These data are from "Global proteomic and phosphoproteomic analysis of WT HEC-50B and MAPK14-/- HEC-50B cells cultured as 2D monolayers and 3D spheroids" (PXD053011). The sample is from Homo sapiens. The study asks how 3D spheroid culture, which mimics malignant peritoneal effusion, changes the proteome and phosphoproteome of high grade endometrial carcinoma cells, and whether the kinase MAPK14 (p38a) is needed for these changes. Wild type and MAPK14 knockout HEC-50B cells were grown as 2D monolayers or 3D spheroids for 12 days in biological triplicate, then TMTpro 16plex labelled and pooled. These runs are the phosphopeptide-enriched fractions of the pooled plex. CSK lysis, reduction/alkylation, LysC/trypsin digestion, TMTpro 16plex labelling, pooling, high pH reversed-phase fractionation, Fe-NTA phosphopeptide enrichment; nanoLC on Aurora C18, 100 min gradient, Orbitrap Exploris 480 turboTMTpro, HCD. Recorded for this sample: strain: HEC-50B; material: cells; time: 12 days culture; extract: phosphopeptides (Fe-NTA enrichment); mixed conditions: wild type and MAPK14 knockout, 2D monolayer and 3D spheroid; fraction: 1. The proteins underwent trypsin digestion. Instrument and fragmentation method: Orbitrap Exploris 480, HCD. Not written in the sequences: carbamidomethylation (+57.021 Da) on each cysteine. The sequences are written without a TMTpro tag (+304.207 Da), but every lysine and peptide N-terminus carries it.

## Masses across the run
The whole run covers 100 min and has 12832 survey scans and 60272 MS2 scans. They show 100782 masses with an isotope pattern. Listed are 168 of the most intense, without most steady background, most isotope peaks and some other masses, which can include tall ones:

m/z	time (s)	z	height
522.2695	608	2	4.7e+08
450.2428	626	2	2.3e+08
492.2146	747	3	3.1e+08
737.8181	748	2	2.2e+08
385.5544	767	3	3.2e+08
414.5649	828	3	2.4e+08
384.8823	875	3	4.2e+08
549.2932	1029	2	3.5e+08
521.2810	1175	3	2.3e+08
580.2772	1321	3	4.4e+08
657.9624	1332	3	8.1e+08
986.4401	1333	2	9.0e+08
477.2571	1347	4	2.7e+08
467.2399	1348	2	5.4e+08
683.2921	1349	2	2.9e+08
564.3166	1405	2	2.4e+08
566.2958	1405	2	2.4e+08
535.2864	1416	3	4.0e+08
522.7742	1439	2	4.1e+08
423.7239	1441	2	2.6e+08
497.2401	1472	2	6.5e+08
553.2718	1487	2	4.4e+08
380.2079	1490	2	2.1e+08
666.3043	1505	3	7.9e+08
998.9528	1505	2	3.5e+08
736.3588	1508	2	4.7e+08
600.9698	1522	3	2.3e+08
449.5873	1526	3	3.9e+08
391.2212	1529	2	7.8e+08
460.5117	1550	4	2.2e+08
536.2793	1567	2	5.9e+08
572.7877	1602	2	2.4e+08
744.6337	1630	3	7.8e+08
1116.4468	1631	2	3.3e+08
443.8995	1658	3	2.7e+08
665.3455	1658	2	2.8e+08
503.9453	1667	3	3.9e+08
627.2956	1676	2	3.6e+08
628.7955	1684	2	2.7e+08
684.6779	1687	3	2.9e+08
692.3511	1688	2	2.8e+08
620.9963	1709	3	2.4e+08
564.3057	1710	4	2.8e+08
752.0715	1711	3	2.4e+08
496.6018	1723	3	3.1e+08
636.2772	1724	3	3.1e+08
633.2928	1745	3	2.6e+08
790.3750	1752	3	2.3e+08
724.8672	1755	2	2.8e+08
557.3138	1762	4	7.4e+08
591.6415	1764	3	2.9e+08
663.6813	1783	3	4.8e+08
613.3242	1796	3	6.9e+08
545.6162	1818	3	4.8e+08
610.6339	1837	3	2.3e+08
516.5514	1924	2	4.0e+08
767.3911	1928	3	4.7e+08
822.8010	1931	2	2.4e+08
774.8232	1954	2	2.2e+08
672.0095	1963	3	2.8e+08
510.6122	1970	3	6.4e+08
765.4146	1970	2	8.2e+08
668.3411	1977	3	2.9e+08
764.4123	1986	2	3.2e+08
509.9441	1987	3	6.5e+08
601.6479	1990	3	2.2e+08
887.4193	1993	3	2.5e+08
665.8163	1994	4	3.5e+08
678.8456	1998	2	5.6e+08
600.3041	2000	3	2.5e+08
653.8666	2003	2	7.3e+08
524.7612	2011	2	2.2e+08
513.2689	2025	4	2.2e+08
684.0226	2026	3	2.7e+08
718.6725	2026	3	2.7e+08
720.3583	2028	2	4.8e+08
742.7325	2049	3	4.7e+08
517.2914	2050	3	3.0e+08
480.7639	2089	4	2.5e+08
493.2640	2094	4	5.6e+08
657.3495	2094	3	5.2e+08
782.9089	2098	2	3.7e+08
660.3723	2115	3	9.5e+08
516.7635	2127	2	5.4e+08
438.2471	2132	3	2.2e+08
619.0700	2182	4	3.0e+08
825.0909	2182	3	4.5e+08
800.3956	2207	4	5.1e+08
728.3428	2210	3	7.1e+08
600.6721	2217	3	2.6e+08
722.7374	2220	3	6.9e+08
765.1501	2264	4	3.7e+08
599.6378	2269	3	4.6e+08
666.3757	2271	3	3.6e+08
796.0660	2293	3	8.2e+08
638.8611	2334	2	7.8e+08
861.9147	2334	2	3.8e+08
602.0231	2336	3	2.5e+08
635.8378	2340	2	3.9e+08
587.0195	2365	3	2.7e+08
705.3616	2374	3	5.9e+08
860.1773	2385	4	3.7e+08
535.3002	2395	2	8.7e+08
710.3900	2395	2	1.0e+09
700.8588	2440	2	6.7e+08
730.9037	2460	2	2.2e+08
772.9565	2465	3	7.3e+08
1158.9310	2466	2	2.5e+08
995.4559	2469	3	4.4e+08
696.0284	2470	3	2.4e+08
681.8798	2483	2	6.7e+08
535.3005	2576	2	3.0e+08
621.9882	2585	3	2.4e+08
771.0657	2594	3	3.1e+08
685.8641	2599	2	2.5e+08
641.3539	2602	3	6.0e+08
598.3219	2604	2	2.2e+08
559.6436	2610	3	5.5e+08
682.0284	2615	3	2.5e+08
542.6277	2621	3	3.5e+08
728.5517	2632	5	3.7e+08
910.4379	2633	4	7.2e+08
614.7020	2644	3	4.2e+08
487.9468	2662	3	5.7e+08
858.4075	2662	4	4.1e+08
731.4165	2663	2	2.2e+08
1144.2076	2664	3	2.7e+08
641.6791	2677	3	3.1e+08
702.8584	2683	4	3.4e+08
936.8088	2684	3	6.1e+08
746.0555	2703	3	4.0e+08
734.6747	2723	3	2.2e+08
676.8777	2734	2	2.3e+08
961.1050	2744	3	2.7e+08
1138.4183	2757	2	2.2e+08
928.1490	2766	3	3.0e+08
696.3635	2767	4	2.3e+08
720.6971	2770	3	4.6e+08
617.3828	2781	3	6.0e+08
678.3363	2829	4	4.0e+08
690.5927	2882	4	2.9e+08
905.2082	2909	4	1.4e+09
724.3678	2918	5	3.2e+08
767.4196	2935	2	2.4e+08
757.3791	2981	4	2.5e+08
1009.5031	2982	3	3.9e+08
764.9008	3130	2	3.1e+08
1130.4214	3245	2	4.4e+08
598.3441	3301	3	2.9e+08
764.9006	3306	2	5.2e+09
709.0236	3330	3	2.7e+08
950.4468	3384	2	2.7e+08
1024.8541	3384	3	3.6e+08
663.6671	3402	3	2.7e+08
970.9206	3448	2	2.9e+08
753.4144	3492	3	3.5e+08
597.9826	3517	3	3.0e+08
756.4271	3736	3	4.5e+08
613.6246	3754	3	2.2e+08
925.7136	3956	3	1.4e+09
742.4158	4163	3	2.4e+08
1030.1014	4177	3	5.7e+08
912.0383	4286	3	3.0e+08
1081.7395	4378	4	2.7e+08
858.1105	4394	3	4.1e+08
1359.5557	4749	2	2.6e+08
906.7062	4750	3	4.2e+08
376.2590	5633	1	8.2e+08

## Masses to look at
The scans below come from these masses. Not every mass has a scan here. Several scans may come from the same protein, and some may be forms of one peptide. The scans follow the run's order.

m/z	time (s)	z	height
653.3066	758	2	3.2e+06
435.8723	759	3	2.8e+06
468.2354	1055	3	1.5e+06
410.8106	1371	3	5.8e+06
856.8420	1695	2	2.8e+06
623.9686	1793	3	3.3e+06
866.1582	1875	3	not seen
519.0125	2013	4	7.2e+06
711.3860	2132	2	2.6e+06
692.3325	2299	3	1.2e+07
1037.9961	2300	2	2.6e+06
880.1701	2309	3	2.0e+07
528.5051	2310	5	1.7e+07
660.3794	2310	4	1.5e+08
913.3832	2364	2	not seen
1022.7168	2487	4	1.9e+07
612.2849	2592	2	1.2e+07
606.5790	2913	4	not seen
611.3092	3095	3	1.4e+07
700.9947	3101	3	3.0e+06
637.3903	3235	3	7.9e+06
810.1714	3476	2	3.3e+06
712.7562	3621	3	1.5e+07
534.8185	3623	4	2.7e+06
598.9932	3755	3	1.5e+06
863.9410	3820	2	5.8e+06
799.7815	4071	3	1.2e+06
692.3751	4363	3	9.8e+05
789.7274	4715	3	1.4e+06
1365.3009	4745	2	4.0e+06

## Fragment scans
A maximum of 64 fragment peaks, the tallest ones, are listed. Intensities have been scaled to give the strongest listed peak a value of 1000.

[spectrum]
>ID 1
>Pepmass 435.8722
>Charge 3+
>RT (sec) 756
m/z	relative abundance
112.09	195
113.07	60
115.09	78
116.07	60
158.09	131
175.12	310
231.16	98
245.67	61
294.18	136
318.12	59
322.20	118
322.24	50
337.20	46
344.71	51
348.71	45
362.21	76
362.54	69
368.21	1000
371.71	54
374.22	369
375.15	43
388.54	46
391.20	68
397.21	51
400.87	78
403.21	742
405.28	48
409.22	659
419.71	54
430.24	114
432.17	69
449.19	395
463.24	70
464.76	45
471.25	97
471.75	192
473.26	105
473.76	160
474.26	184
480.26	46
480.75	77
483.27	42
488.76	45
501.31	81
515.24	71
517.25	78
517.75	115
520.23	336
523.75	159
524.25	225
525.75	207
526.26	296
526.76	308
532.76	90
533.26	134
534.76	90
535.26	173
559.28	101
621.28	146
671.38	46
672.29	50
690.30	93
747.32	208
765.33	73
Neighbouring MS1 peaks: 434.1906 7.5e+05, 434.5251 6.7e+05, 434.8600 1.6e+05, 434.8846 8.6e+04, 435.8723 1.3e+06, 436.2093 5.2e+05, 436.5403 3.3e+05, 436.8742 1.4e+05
Rank 1: RGS(ph)TAGGCR, 99%
Protein: Calpain-1 catalytic subunit (CAPN1, P07384) (or a close relative)
Ion assignments:
112.09  imm. R-NH3
158.09  y1-NH3
175.12  y1
231.16  b1++
294.18  b3-H3PO4++
318.12  y2-NH3
344.71  b4-H3PO4++
375.15  y3-NH3
403.21  precursor-H3PO4+++
432.17  y4-NH3
449.19  y4
501.31  b2-NH3
520.23  y5
621.28  y6
690.30  y7-H3PO4
747.32  y8-H3PO4

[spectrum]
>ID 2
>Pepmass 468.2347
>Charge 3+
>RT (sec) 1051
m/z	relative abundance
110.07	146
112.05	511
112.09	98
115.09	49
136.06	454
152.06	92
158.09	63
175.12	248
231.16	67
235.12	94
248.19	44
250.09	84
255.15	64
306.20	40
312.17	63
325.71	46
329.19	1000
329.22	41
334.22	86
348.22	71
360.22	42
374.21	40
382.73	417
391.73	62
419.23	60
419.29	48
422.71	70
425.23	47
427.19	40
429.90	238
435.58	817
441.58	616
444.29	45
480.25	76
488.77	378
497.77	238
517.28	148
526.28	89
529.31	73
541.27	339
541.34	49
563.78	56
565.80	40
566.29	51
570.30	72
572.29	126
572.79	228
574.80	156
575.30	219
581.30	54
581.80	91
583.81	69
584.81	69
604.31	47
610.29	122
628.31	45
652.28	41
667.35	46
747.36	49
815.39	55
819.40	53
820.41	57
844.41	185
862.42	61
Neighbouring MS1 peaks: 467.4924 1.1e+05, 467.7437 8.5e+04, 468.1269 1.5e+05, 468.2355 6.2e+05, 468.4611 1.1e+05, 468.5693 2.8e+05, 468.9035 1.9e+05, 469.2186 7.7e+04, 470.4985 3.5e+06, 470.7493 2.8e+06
Rank 1: RPHS(ph)PDGPR, 99%
Protein: GRB10-interacting GYF protein 2 (GIGYF2, Q6Y7W6)
Ion assignments:
110.07  imm. H
112.09  imm. R-NH3
158.09  y1-NH3
175.12  y1
231.16  b1++
235.12  int PH
255.15  y2-NH3
312.17  y3-NH3
329.19  y3
348.22  b3++
382.73  b4-H3PO4++
422.71  b4-H2O++
427.19  y4-NH3
435.58  precursor-H3PO4+++
488.77  b6-H3PO4++
517.28  b7-H3PO4++
541.27  y5
541.34  b2-NH3
565.80  b8-H3PO4++
610.29  y6-H3PO4
747.36  y7-H3PO4

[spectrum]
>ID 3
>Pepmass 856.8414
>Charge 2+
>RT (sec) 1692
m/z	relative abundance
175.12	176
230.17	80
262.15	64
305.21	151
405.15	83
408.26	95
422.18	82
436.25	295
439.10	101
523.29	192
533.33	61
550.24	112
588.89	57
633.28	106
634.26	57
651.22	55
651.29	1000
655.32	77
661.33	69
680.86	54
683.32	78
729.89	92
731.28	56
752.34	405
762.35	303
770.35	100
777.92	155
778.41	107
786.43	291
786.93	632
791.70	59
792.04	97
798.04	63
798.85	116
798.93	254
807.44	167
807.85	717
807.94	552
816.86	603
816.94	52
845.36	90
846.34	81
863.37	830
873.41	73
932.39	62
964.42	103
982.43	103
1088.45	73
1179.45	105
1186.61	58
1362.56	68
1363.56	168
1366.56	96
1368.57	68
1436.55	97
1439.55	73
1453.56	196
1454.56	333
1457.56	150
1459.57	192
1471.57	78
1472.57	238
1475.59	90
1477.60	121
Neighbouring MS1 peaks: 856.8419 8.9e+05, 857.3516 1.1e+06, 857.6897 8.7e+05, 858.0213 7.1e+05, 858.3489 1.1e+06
Rank 1: MSCS(ph)PDTQCSR, 99%
Protein: (E3-independent) E2 ubiquitin-conjugating enzyme (UBE2O, Q9C0C9)
Ion assignments:
175.12  y1
262.15  y2
305.21  intact tag
405.15  y3-NH3
408.26  a1
422.18  y3
436.25  b1
523.29  b2
550.24  y4
633.28  y5-H2O
634.26  y5-NH3
651.29  y5
655.32  a3
683.32  b3
752.34  b4-H3PO4
807.85  precursor-H3PO4++
845.36  y7-H2O
846.34  y7-NH3
863.37  y7
932.39  y8-H3PO4
964.42  b6-H3PO4
1179.45  y10-H3PO4

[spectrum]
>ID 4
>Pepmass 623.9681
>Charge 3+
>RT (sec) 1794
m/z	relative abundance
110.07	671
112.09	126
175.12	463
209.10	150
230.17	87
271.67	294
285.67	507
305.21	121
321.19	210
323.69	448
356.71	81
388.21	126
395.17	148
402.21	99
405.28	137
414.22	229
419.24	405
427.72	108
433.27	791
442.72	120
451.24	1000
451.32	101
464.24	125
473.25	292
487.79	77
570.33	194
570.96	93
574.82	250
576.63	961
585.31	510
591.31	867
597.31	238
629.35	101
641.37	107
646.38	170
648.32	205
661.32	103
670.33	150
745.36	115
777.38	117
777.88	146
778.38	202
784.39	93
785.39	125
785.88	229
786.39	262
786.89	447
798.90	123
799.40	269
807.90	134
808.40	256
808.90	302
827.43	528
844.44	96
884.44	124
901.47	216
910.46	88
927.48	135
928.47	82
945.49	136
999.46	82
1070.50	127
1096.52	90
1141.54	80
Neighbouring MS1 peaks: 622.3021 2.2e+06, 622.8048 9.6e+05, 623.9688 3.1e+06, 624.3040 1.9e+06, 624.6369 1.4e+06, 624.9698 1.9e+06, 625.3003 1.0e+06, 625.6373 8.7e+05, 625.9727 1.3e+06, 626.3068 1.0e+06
Rank 1: QHAADTS(ph)EARPFR, 95%
Protein: SPATS2-like protein (SPATS2L, Q9NUQ6)
Ion assignments:
110.07  imm. H
112.09  imm. R-NH3
175.12  y1
209.10  int HA
285.67  b2++
305.21  intact tag
321.19  b3++
323.69  y5++
356.71  b4++
388.21  y6++
395.17  int HAAD
402.21  y3-NH3
405.28  a1
414.22  b5++
419.24  y3
433.27  b1
473.25  y8-H3PO4++
570.33  b2
591.31  precursor-H3PO4+++
629.35  y5-NH3
641.37  b3
646.38  y5
670.33  y12-H3PO4++
827.43  b5
844.44  y7-H3PO4
945.49  y8-H3PO4

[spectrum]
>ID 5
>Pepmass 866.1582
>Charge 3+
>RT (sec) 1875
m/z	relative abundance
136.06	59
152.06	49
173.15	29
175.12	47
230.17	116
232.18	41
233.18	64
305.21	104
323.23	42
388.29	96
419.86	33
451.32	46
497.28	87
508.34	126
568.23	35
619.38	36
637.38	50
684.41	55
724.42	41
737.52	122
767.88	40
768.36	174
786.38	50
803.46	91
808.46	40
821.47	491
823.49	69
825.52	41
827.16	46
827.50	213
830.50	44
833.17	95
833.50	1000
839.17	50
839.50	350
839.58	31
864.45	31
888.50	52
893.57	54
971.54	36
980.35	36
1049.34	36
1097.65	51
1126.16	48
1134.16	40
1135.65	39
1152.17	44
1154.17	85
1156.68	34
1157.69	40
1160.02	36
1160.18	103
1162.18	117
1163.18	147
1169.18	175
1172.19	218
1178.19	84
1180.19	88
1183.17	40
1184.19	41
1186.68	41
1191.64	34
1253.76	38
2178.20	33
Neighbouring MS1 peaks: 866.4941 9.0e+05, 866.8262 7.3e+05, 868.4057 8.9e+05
Rank 1: KSS(ph)THNKPSEGK, 65%; or KS(ph)STHNKPSEGK, 20%; or KSST(ph)HNKPSEGK, 10%
Protein: SPATS2-like protein (SPATS2L, Q9NUQ6)
Ion assignments (best match):
305.21  intact tag
451.32  y1
508.34  y2
619.38  y3-H2O
637.38  y3
684.41  y7++
724.42  y4
737.52  b1
803.46  y9++
821.47  y5
833.50  precursor-H3PO4+++
888.50  b7++
893.57  b3-H3PO4
971.54  b9-H2O++

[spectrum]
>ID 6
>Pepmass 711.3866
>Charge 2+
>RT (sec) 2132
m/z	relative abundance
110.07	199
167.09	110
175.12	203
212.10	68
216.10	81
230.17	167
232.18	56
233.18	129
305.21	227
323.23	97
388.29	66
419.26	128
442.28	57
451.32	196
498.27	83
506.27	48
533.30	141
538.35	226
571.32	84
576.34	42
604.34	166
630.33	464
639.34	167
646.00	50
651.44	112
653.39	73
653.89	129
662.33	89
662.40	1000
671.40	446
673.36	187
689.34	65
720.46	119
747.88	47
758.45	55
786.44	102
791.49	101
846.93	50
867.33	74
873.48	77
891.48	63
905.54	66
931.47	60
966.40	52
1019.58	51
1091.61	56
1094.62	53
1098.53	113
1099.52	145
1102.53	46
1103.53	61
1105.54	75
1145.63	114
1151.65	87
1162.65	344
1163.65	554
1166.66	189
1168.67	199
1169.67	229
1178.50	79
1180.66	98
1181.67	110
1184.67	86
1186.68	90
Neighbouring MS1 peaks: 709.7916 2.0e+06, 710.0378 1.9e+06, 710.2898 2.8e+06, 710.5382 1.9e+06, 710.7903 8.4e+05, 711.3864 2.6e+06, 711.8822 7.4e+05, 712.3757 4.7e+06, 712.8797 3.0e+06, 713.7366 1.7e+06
Rank 1: NNAS(ph)LSK, 90%
Protein: GRB10-interacting GYF protein 2 (GIGYF2, Q6Y7W6)
Ion assignments:
305.21  intact tag
419.26  b1
451.32  y1
533.30  b2
538.35  y2
576.34  a3
604.34  b3
651.44  y3
662.40  precursor-H3PO4++
673.36  b4-H3PO4
720.46  y4-H3PO4
786.44  b5-H3PO4
791.49  y5-H3PO4
873.48  b6-H3PO4
905.54  y6-H3PO4

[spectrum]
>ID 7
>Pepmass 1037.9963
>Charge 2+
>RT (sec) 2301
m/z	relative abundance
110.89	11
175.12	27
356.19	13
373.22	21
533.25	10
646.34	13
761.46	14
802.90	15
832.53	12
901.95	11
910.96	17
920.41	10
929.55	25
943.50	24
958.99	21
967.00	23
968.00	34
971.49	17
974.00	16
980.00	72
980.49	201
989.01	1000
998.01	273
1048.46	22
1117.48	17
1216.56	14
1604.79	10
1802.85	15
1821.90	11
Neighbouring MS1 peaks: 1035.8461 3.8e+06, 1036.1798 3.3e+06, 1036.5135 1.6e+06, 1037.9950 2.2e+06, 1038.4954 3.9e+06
Rank 1: GSVGRVS(ph)QCNLCPTR, 99%
Protein: SPATS2-like protein (SPATS2L, Q9NUQ6)
Ion assignments:
175.12  y1
356.19  y3-NH3
373.22  y3
533.25  y4
646.34  y5
761.46  b5
802.90  b12-H3PO4++
901.95  b14-H3PO4++
920.41  y7
929.55  b7-H3PO4
989.01  precursor-H3PO4++
1048.46  y8
1117.48  y9-H3PO4
1216.56  y10-H3PO4
1604.79  b12-H3PO4

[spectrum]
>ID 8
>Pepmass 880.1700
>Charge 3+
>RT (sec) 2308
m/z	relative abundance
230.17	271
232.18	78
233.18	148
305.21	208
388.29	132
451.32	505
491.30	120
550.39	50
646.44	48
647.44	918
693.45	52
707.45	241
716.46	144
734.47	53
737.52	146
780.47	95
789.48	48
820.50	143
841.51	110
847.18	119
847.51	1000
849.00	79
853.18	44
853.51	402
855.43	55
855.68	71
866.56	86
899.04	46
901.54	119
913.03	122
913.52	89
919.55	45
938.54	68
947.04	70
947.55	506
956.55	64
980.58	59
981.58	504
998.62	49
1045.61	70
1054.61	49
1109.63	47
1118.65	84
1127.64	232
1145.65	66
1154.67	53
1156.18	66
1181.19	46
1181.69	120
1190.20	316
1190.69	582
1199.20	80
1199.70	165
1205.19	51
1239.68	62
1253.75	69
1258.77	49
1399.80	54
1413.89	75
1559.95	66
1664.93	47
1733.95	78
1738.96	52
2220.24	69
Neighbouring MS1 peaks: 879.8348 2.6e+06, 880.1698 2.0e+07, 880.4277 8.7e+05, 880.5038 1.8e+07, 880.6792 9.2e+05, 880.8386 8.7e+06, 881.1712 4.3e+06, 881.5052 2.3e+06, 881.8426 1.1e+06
Rank 1: KEDKPEGQS(ph)PVK, 99%
Protein: (E3-independent) E2 ubiquitin-conjugating enzyme (UBE2O, Q9C0C9)
Ion assignments:
305.21  intact tag
451.32  y1
491.30  b3++
550.39  y2
647.44  y3
707.45  b4++
716.46  y4-H3PO4
737.52  b1
780.47  y9-H3PO4++
820.50  b6++
847.51  precursor-H3PO4+++
849.00  b7++
866.56  b2
901.54  y6-H3PO4
913.03  b8++
947.55  b9-H3PO4++
981.58  b3
1045.61  b11-H3PO4++
1127.64  y8-H3PO4
1413.89  b4
1559.95  y9-H3PO4

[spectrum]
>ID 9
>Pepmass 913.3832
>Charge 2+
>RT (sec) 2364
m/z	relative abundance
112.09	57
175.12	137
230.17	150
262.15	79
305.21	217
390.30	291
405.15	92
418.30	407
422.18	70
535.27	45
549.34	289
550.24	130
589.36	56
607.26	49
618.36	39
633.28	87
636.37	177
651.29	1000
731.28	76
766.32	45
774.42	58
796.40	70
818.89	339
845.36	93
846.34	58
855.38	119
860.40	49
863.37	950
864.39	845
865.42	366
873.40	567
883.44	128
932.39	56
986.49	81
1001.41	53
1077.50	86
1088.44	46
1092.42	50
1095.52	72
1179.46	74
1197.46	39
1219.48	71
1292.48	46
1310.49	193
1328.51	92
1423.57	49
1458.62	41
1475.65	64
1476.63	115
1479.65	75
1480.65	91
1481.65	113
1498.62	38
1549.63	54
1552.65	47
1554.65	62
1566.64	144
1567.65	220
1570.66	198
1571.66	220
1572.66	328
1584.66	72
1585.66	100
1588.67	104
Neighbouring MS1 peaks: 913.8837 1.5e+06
Relative to scan 3, this peptide measures about 113.08 Da heavier. Shared peaks include scan 3's y1, y2, y3, y4, y5 and y7. Moved by the same mass: that scan's b1 to 549.34 (b2 here), b2 to 636.37 (b3 here), b3 to 796.40 (b4 here).
Rank 1: IMSCS(ph)PDTQCSR, 99%
Protein: (E3-independent) E2 ubiquitin-conjugating enzyme (UBE2O, Q9C0C9)
Ion assignments:
112.09  imm. R-NH3
175.12  y1
262.15  y2
305.21  intact tag
390.30  a1
405.15  y3-NH3
418.30  b1
422.18  y3
549.34  b2
550.24  y4
618.36  b3-H2O
633.28  y5-H2O
636.37  b3
651.29  y5
766.32  y6
796.40  b4
845.36  y7-H2O
846.34  y7-NH3
863.37  y7
864.39  precursor-H3PO4++
865.42  b5-H3PO4
932.39  y8-H3PO4
1077.50  b7-H3PO4
1092.42  y9-H3PO4
1179.46  y10-H3PO4
1310.49  y11-H3PO4

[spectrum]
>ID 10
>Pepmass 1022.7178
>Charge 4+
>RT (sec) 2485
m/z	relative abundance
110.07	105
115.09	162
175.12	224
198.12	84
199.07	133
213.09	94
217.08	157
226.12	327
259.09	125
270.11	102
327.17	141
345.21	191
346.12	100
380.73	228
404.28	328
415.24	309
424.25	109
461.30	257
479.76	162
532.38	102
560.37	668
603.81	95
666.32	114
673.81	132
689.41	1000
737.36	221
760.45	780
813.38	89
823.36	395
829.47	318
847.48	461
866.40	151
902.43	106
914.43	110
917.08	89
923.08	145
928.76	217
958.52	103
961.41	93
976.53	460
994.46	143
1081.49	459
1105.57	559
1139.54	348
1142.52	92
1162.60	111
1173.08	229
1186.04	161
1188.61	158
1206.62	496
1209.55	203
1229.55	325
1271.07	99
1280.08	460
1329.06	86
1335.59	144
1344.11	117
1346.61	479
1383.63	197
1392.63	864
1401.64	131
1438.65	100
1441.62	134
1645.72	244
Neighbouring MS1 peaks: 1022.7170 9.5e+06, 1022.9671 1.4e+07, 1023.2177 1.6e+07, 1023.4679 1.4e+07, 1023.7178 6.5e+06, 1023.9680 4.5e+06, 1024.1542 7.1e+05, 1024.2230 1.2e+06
Rank 1: VGVEASEETPQTSSSSARPGT(ph)PSDHQSQEASQFER, 65%; or VGVEASEETPQTSSSS(ph)ARPGTPSDHQSQEASQFER, 15%; or VGVEASEETPQTSSS(ph)SARPGTPSDHQSQEASQFER, 15%
Protein: GRB10-interacting GYF protein 2 (GIGYF2, Q6Y7W6)
Ion assignments (best match):
110.07  imm. H
175.12  y1
199.07  int SE-H2O
217.08  int SE
226.12  y3++
259.09  int EE
327.17  int TPQ
346.12  int SEE
404.28  b1
461.30  b2
532.38  a3
560.37  b3
666.32  y5
673.81  y11++
689.41  b4
737.36  y6
760.45  b5
823.36  y14++
829.47  b6-H2O
847.48  b6
866.40  y7
958.52  b7-H2O
961.41  y26+++
976.53  b7
994.46  y8
1081.49  y9
1105.57  b8
1142.52  y21-H3PO4++
1173.08  b21-H3PO4++
1186.04  y22-H3PO4++
1188.61  b9-H2O
1206.62  b9
1209.55  y10
1229.55  y23-H3PO4++
1280.08  y24-H3PO4++
1329.06  y24++
1344.11  y25-H3PO4++
1346.61  y11
1392.63  y26-H3PO4++
1441.62  y26++
1645.72  y14

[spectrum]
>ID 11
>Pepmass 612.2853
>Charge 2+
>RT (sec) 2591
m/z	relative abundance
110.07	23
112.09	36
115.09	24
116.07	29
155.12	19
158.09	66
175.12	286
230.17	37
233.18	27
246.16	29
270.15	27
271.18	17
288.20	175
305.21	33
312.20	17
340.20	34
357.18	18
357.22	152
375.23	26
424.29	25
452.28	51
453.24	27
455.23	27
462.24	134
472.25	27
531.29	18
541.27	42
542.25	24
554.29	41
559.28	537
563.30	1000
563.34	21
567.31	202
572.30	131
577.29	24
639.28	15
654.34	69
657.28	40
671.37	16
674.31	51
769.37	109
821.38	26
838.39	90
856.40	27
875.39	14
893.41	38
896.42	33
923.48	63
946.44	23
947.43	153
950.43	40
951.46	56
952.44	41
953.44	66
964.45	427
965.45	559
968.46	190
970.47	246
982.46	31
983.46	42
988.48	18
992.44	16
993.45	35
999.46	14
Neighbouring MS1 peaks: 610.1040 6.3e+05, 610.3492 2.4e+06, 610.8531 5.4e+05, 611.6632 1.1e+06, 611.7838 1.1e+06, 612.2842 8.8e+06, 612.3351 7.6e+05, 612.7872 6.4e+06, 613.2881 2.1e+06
Rank 1: unassigned

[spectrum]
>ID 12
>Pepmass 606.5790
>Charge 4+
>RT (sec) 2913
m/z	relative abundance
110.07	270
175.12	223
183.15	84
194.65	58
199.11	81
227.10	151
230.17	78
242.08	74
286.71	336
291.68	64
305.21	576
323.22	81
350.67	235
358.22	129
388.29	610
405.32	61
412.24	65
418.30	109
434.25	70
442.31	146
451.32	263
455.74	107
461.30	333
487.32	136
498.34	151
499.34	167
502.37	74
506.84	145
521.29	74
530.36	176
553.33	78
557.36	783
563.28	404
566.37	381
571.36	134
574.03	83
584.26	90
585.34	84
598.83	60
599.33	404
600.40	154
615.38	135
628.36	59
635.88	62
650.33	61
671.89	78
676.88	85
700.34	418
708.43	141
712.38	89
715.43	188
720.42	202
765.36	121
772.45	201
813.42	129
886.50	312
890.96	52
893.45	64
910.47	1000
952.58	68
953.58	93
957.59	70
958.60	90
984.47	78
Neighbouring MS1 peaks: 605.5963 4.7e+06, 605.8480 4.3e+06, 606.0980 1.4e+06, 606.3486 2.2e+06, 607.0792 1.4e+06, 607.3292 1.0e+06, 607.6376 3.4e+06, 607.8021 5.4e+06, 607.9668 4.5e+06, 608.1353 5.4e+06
Rank 1: LS(ph)LDGNPKPIHGTTER, 99%
Protein: SPATS2-like protein (SPATS2L, Q9NUQ6)
Ion assignments:
110.07  imm. H
175.12  y1
305.21  intact tag
350.67  y6++
418.30  b1
455.74  y8++
487.32  b2-H3PO4
563.28  y5
600.40  b3-H3PO4
671.89  y9++
700.34  y6
708.43  b8-H3PO4++
715.43  b4-H3PO4
720.42  y10++
772.45  b5-H3PO4
886.50  b6-H3PO4
893.45  y8-NH3
910.47  y8
984.47  b6

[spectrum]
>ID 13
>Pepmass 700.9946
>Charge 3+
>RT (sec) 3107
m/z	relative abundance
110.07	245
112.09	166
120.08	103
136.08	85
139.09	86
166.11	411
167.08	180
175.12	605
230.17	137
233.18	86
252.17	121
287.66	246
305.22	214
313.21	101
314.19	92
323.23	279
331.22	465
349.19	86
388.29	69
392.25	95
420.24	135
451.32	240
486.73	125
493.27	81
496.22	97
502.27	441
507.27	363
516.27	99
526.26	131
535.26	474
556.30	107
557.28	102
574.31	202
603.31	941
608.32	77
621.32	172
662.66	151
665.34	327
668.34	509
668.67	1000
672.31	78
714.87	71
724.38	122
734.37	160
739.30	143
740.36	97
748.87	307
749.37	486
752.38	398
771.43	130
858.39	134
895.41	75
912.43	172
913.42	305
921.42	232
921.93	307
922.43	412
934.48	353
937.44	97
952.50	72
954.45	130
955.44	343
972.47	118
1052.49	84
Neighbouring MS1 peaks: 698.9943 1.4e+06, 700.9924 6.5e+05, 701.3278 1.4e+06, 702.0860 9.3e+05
Rank 1: SDTGSLS(ph)PPWDQDRR, 98%
Protein: Melanoma inhibitory activity protein 2 (MIA2, Q96PC5)
Ion assignments:
112.09  imm. R-NH3
166.11  y2++
175.12  y1
287.66  y4++
305.22  intact tag
313.21  y2-H2O
314.19  y2-NH3
331.22  y2
392.25  b1
486.73  y7++
496.22  int PPWD
507.27  b2
526.26  y8-H2O++
535.26  y8++
556.30  y4-H2O
557.28  y4-NH3
574.31  y4
608.32  b3
665.34  b4
668.34  precursor-H3PO4+++
668.67  precursor-H3PO4+++ iso1
672.31  y5-NH3
724.38  a5
734.37  b5-H2O
739.30  int PPWDQD
748.87  y13-H3PO4++
749.37  y13-H3PO4++ iso1
752.38  b5
858.39  y6-NH3
934.48  b7-H3PO4
954.45  y7-H2O
955.44  y7-NH3
972.47  y7
1052.49  y8-NH3

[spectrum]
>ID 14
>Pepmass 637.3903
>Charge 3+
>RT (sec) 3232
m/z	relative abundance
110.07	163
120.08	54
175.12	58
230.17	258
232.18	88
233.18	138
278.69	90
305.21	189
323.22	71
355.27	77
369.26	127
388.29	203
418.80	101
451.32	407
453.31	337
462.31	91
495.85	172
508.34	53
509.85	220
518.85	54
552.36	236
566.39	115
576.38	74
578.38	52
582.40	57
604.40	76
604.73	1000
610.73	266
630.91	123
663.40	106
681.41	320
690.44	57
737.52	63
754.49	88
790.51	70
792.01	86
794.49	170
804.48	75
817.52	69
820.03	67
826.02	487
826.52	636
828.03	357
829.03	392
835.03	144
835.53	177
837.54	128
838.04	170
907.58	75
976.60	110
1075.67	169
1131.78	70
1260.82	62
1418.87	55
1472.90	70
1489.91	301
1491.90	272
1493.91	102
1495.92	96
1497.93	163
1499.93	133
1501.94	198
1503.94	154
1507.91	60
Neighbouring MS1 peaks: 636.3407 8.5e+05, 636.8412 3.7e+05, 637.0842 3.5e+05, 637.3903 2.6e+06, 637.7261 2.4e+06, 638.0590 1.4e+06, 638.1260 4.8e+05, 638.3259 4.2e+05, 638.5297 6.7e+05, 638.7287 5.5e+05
Rank 1: KVS(ph)IIETK, 99%
Protein: Sentrin-specific protease 2 (SENP2, Q9HC62)
Ion assignments:
305.21  intact tag
369.26  b1++
418.80  b2++
451.32  y1
453.31  b3-H3PO4++
509.85  b4-H3PO4++
552.36  y2
566.39  b5-H3PO4++
604.73  precursor-H3PO4+++
630.91  b6-H3PO4++
663.40  y3-H2O
681.41  y3
737.52  b1
794.49  y4
907.58  y5
976.60  y6-H3PO4
1075.67  y7-H3PO4
1131.78  b5-H3PO4
1260.82  b6-H3PO4

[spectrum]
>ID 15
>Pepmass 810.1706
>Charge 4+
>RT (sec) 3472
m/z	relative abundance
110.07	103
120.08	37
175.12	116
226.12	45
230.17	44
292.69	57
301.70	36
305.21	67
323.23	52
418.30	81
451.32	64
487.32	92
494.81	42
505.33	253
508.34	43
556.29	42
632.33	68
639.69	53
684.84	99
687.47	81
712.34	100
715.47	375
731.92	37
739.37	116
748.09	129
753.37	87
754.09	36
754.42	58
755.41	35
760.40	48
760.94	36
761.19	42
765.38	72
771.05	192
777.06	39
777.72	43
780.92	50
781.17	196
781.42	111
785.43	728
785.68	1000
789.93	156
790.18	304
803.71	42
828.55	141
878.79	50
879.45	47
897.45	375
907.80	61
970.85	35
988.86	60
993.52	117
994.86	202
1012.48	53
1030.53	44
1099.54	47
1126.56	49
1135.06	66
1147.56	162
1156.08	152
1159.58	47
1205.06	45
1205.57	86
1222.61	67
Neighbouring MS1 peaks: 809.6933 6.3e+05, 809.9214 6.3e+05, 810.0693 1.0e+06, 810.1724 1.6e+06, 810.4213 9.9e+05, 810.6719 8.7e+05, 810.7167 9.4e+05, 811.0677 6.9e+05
Rank 1: LSPLLPGGGGRGS(ph)RGPGNPLDHQITNER via the M+1 peak, 90%
Protein: Melanoma inhibitory activity protein 2 (MIA2, Q96PC5)
Ion assignments:
110.07  imm. H
175.12  y1
305.21  intact tag
418.30  b1
487.32  b2-H2O
505.33  b2
632.33  y5
687.47  a4
715.47  b4
760.40  y6
765.38  y14-H2O++
785.43  precursor-H3PO4++++
785.68  precursor-H3PO4++++ iso1
803.71  y23+++
828.55  b5
879.45  y7-H2O
897.45  y7
1012.48  y8
1156.08  y23-H3PO4++
1205.06  y23++
1205.57  y23++ iso1
1222.61  y10

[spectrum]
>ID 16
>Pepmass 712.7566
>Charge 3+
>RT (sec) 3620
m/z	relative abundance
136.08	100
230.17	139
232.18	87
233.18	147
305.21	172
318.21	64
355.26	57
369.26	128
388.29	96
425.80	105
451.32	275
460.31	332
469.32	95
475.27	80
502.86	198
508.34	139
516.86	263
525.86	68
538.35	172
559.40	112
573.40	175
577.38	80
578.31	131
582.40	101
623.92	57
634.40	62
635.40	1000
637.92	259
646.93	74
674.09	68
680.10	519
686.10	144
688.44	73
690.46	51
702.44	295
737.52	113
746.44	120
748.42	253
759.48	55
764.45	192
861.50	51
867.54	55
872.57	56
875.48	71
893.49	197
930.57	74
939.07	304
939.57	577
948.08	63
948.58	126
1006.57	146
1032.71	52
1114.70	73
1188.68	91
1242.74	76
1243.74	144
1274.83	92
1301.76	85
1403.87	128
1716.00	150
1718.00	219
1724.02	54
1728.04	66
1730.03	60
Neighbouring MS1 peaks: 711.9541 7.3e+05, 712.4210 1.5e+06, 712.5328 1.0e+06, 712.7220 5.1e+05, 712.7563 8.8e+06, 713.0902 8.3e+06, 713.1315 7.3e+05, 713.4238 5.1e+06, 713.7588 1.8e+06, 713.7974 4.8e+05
Rank 1: KIS(ph)ILEEPSK, 99%
Protein: SPATS2-like protein (SPATS2L, Q9NUQ6)
Ion assignments:
305.21  intact tag
318.21  y3++
369.26  b1++
425.80  b2++
451.32  y1
460.31  b3-H3PO4++
516.86  b4-H3PO4++
538.35  y2
573.40  b5-H3PO4++
635.40  y3
637.92  b6-H3PO4++
680.10  precursor-H3PO4+++
702.44  b7-H3PO4++
737.52  b1
746.44  y4-H2O
764.45  y4
875.48  y5-H2O
893.49  y5
1006.57  y6
1032.71  b4-H3PO4
1188.68  y8-H3PO4
1274.83  b6-H3PO4
1301.76  y9-H3PO4
1403.87  b7-H3PO4

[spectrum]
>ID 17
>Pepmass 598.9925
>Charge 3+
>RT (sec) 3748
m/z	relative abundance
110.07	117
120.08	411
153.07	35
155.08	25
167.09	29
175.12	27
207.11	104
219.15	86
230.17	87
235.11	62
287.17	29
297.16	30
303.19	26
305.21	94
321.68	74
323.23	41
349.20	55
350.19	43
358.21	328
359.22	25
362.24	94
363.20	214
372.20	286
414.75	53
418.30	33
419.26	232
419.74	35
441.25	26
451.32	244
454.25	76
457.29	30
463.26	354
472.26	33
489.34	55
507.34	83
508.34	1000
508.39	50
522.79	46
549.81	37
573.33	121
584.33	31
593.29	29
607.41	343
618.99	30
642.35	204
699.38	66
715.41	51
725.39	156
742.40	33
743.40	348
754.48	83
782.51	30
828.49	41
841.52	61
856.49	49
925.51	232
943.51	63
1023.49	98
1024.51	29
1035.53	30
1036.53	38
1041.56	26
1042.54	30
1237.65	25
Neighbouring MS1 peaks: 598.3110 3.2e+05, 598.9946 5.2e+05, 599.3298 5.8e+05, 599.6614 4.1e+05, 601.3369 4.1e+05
Rank 1: GGPGS(ph)TLSFVGK, 90%; or GGPGST(ph)LSFVGK, 10%
Protein: Telomerase RNA component interacting RNase (TRIR, Q9BQ61)
Ion assignments (best match):
120.08  imm. F
155.08  int GP
207.11  int SF-CO
235.11  int SF
305.21  intact tag
362.24  b1
419.26  b2
451.32  y1
508.34  y2
573.33  b4
607.41  y3
642.35  b5-H3PO4
743.40  b6-H3PO4
754.48  y4
841.52  y5
856.49  b7-H3PO4
943.51  b8-H3PO4
1023.49  b8-H2O

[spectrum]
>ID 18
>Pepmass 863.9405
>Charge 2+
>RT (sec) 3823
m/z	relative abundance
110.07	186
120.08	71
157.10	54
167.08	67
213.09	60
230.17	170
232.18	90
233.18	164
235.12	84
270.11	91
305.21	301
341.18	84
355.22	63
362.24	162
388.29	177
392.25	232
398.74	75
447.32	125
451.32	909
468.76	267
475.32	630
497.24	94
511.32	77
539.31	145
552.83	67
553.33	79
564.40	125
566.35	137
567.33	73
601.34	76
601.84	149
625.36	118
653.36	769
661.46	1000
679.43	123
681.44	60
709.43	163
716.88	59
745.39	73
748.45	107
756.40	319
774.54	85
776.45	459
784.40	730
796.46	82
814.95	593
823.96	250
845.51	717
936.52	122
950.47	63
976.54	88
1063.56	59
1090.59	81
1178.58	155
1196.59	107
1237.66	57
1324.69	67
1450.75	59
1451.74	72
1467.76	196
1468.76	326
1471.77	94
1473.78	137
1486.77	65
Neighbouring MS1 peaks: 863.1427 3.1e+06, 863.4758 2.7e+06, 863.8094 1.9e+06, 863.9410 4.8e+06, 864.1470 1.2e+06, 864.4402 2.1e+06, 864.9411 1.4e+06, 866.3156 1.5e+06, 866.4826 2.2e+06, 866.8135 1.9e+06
Rank 1: SFNMPS(ph)LDK, 99%
Protein: Melanoma inhibitory activity protein 2 (MIA2, Q96PC5) (or a close relative)
Ion assignments:
120.08  imm. F
305.21  intact tag
392.25  b1
451.32  y1
511.32  a2
539.31  b2
566.35  y2
625.36  a3
653.36  b3
679.43  y3
748.45  y4-H3PO4
756.40  a4
784.40  b4
814.95  precursor-H3PO4++
845.51  y5-H3PO4
950.47  b6-H3PO4
976.54  y6-H3PO4
1063.56  b7-H3PO4
1090.59  y7-H3PO4
1178.58  b8-H3PO4
1237.66  y8-H3PO4

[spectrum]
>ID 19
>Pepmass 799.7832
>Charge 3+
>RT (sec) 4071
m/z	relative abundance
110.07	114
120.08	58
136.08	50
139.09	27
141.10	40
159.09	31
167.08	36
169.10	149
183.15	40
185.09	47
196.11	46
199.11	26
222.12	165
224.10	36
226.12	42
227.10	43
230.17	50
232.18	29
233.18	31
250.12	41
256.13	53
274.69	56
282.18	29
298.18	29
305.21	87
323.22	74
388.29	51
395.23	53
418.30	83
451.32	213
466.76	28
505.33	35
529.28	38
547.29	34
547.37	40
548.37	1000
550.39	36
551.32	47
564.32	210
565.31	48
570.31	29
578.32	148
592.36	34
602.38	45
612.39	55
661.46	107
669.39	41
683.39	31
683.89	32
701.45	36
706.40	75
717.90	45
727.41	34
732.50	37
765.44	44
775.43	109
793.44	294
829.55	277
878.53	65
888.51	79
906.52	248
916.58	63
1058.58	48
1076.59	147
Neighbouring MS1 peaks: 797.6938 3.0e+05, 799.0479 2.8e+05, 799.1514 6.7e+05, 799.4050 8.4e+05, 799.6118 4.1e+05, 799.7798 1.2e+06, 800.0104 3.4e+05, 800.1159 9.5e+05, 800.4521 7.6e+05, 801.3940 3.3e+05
Rank 1: LSSGGSITS(ph)PPLSPALPK, 95%; or LSSGGSIT(ph)SPPLSPALPK, 5%
Protein: GRB10-interacting GYF protein 2 (GIGYF2, Q6Y7W6)
Ion assignments (best match):
141.10  int PA-CO
167.08  int SP-H2O
169.10  int PA
185.09  int SP
256.13  int SPA
274.69  y2++
282.18  int PAL
298.18  int PLS
305.21  intact tag
395.23  int PPLS
418.30  b1
451.32  y1
505.33  b2
548.37  y2
592.36  b3
612.39  y9++
661.46  y3
706.40  b5
732.50  y4
765.44  a6
775.43  b6-H2O
793.44  b6
829.55  y5
878.53  a7
888.51  b7-H2O
906.52  b7
916.58  y6
1076.59  b9-H3PO4

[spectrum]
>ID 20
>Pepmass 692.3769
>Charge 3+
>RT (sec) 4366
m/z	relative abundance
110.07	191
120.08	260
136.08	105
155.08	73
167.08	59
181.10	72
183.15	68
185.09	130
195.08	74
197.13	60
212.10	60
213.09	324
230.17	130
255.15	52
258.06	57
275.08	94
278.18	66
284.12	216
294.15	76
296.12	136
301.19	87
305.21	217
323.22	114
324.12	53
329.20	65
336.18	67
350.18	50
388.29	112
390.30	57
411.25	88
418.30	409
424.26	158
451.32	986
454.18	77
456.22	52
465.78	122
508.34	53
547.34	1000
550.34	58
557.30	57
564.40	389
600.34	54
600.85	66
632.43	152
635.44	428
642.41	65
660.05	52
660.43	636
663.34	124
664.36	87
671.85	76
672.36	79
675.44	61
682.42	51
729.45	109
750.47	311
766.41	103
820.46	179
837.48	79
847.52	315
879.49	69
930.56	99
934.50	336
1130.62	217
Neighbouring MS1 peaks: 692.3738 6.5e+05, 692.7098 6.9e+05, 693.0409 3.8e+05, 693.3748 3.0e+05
Rank 1: LEICNLT(ph)PDALK, 99%
Protein: Calpain-1 catalytic subunit (CAPN1, P07384)
Ion assignments:
185.09  int PD-CO
213.09  int PD
275.08  int CN
284.12  int PDA
305.21  intact tag
390.30  a1
418.30  b1
424.26  y5++
451.32  y1
465.78  y6-H3PO4++
547.34  b2
564.40  y2
632.43  a3
635.44  y3
642.41  b3-H2O
660.43  b3
750.47  y4
820.46  b4
847.52  y5
930.56  y6-H3PO4
934.50  b5
1130.62  b7-H3PO4

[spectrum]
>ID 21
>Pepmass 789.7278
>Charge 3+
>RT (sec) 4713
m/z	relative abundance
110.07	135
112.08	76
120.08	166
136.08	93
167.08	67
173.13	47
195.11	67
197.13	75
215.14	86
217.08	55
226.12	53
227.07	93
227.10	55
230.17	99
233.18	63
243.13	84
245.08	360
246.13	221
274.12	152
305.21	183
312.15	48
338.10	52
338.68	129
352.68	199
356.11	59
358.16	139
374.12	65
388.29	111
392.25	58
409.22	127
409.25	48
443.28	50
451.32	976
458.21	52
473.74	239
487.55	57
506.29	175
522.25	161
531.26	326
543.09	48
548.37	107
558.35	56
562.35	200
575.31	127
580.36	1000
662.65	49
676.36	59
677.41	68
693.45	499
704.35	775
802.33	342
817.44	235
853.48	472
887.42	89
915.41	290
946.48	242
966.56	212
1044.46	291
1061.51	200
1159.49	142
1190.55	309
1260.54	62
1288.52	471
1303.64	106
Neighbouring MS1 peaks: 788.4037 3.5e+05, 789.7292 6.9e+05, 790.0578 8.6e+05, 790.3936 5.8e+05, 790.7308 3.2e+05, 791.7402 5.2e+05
Rank 1: SNS(ph)ELEDEILCLEK, 99%
Protein: Melanoma inhibitory activity protein 2 (MIA2, Q96PC5) (or a close relative)
Ion assignments:
215.14  int EL-CO
217.08  int ED-CO
227.07  int ED-H2O
243.13  int EL
245.08  int ED
246.13  int LC-CO
274.12  int LC
305.21  intact tag
356.11  int EDE-H2O
358.16  int LED
374.12  int EDE
392.25  b1
451.32  y1
506.29  b2
562.35  y2-H2O
575.31  b3-H3PO4
580.36  y2
693.45  y3
704.35  b4-H3PO4
802.33  b4
817.44  b5-H3PO4
853.48  y4
887.42  a5
915.41  b5
946.48  b6-H3PO4
966.56  y5
1044.46  b6
1061.51  b7-H3PO4
1159.49  b7
1190.55  b8-H3PO4
1288.52  b8
1303.64  b9-H3PO4

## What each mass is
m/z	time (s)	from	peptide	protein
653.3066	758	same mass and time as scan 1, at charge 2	RGS(ph)TAGGCR	CAPN1 (or a close relative)
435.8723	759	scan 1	RGS(ph)TAGGCR	CAPN1 (or a close relative)
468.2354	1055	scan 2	RPHS(ph)PDGPR	GIGYF2
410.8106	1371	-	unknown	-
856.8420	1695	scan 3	MSCS(ph)PDTQCSR	UBE2O
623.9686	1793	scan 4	QHAADTS(ph)EARPFR	SPATS2L
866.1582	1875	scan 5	KSS(ph)THNKPSEGK (site uncertain)	SPATS2L
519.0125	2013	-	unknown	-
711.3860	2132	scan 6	NNAS(ph)LSK	GIGYF2
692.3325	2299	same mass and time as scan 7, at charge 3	GSVGRVS(ph)QCNLCPTR	SPATS2L
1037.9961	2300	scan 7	GSVGRVS(ph)QCNLCPTR	SPATS2L
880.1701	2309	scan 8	KEDKPEGQS(ph)PVK	UBE2O
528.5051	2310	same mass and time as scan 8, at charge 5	KEDKPEGQS(ph)PVK	UBE2O
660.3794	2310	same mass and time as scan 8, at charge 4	KEDKPEGQS(ph)PVK	UBE2O
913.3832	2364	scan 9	IMSCS(ph)PDTQCSR	UBE2O
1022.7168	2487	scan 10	VGVEASEETPQTSSSSARPGT(ph)PSDHQSQEASQFER (site uncertain)	GIGYF2
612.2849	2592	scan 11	unknown	-
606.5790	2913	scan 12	LS(ph)LDGNPKPIHGTTER	SPATS2L
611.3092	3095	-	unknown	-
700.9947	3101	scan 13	SDTGSLS(ph)PPWDQDRR	MIA2
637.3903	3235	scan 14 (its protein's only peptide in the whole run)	KVS(ph)IIETK	SENP2 (rests on one peptide)
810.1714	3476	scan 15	LSPLLPGGGGRGS(ph)RGPGNPLDHQITNER via the M+1 peak	MIA2
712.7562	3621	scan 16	KIS(ph)ILEEPSK	SPATS2L
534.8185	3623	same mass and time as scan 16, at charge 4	KIS(ph)ILEEPSK	SPATS2L
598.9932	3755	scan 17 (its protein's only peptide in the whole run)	GGPGS(ph)TLSFVGK (site uncertain)	TRIR (rests on one peptide)
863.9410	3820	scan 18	SFNMPS(ph)LDK	MIA2 (or a close relative)
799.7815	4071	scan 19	LSSGGSITS(ph)PPLSPALPK (site uncertain)	GIGYF2
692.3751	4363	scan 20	LEICNLT(ph)PDALK	CAPN1
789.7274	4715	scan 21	SNS(ph)ELEDEILCLEK	MIA2 (or a close relative)
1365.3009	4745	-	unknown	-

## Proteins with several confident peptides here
- Scans 1 and 20: 2 peptides of Calpain-1 catalytic subunit (CAPN1, P07384). These scans cover residues 348-359 and 377-385 of its 714 residues. 1 of the peptides could also come from a close relative.
- Scans 2, 6, 10 and 19: 4 peptides of GRB10-interacting GYF protein 2 (GIGYF2, Q6Y7W6). These scans cover residues 18-35, 233-241, 362-396 and 1097-1103 of its 1299 residues.
- Scans 3, 8 and 9: 3 peptides of (E3-independent) E2 ubiquitin-conjugating enzyme (UBE2O, Q9C0C9). These scans cover residues 397-408 and 888-899 of its 1292 residues.
- Scans 4, 5, 7, 12 and 16: 5 peptides of SPATS2-like protein (SPATS2L, Q9NUQ6). These scans cover residues 133-142, 158-173, 390-401 and 512-539 of its 558 residues.
- Scans 13, 15, 18 and 21: 4 peptides of Melanoma inhibitory activity protein 2 (MIA2, Q96PC5). These scans cover residues 745-758, 1155-1182, 1198-1212 and 1250-1258 of its 1412 residues. 2 of the peptides could also come from a close relative.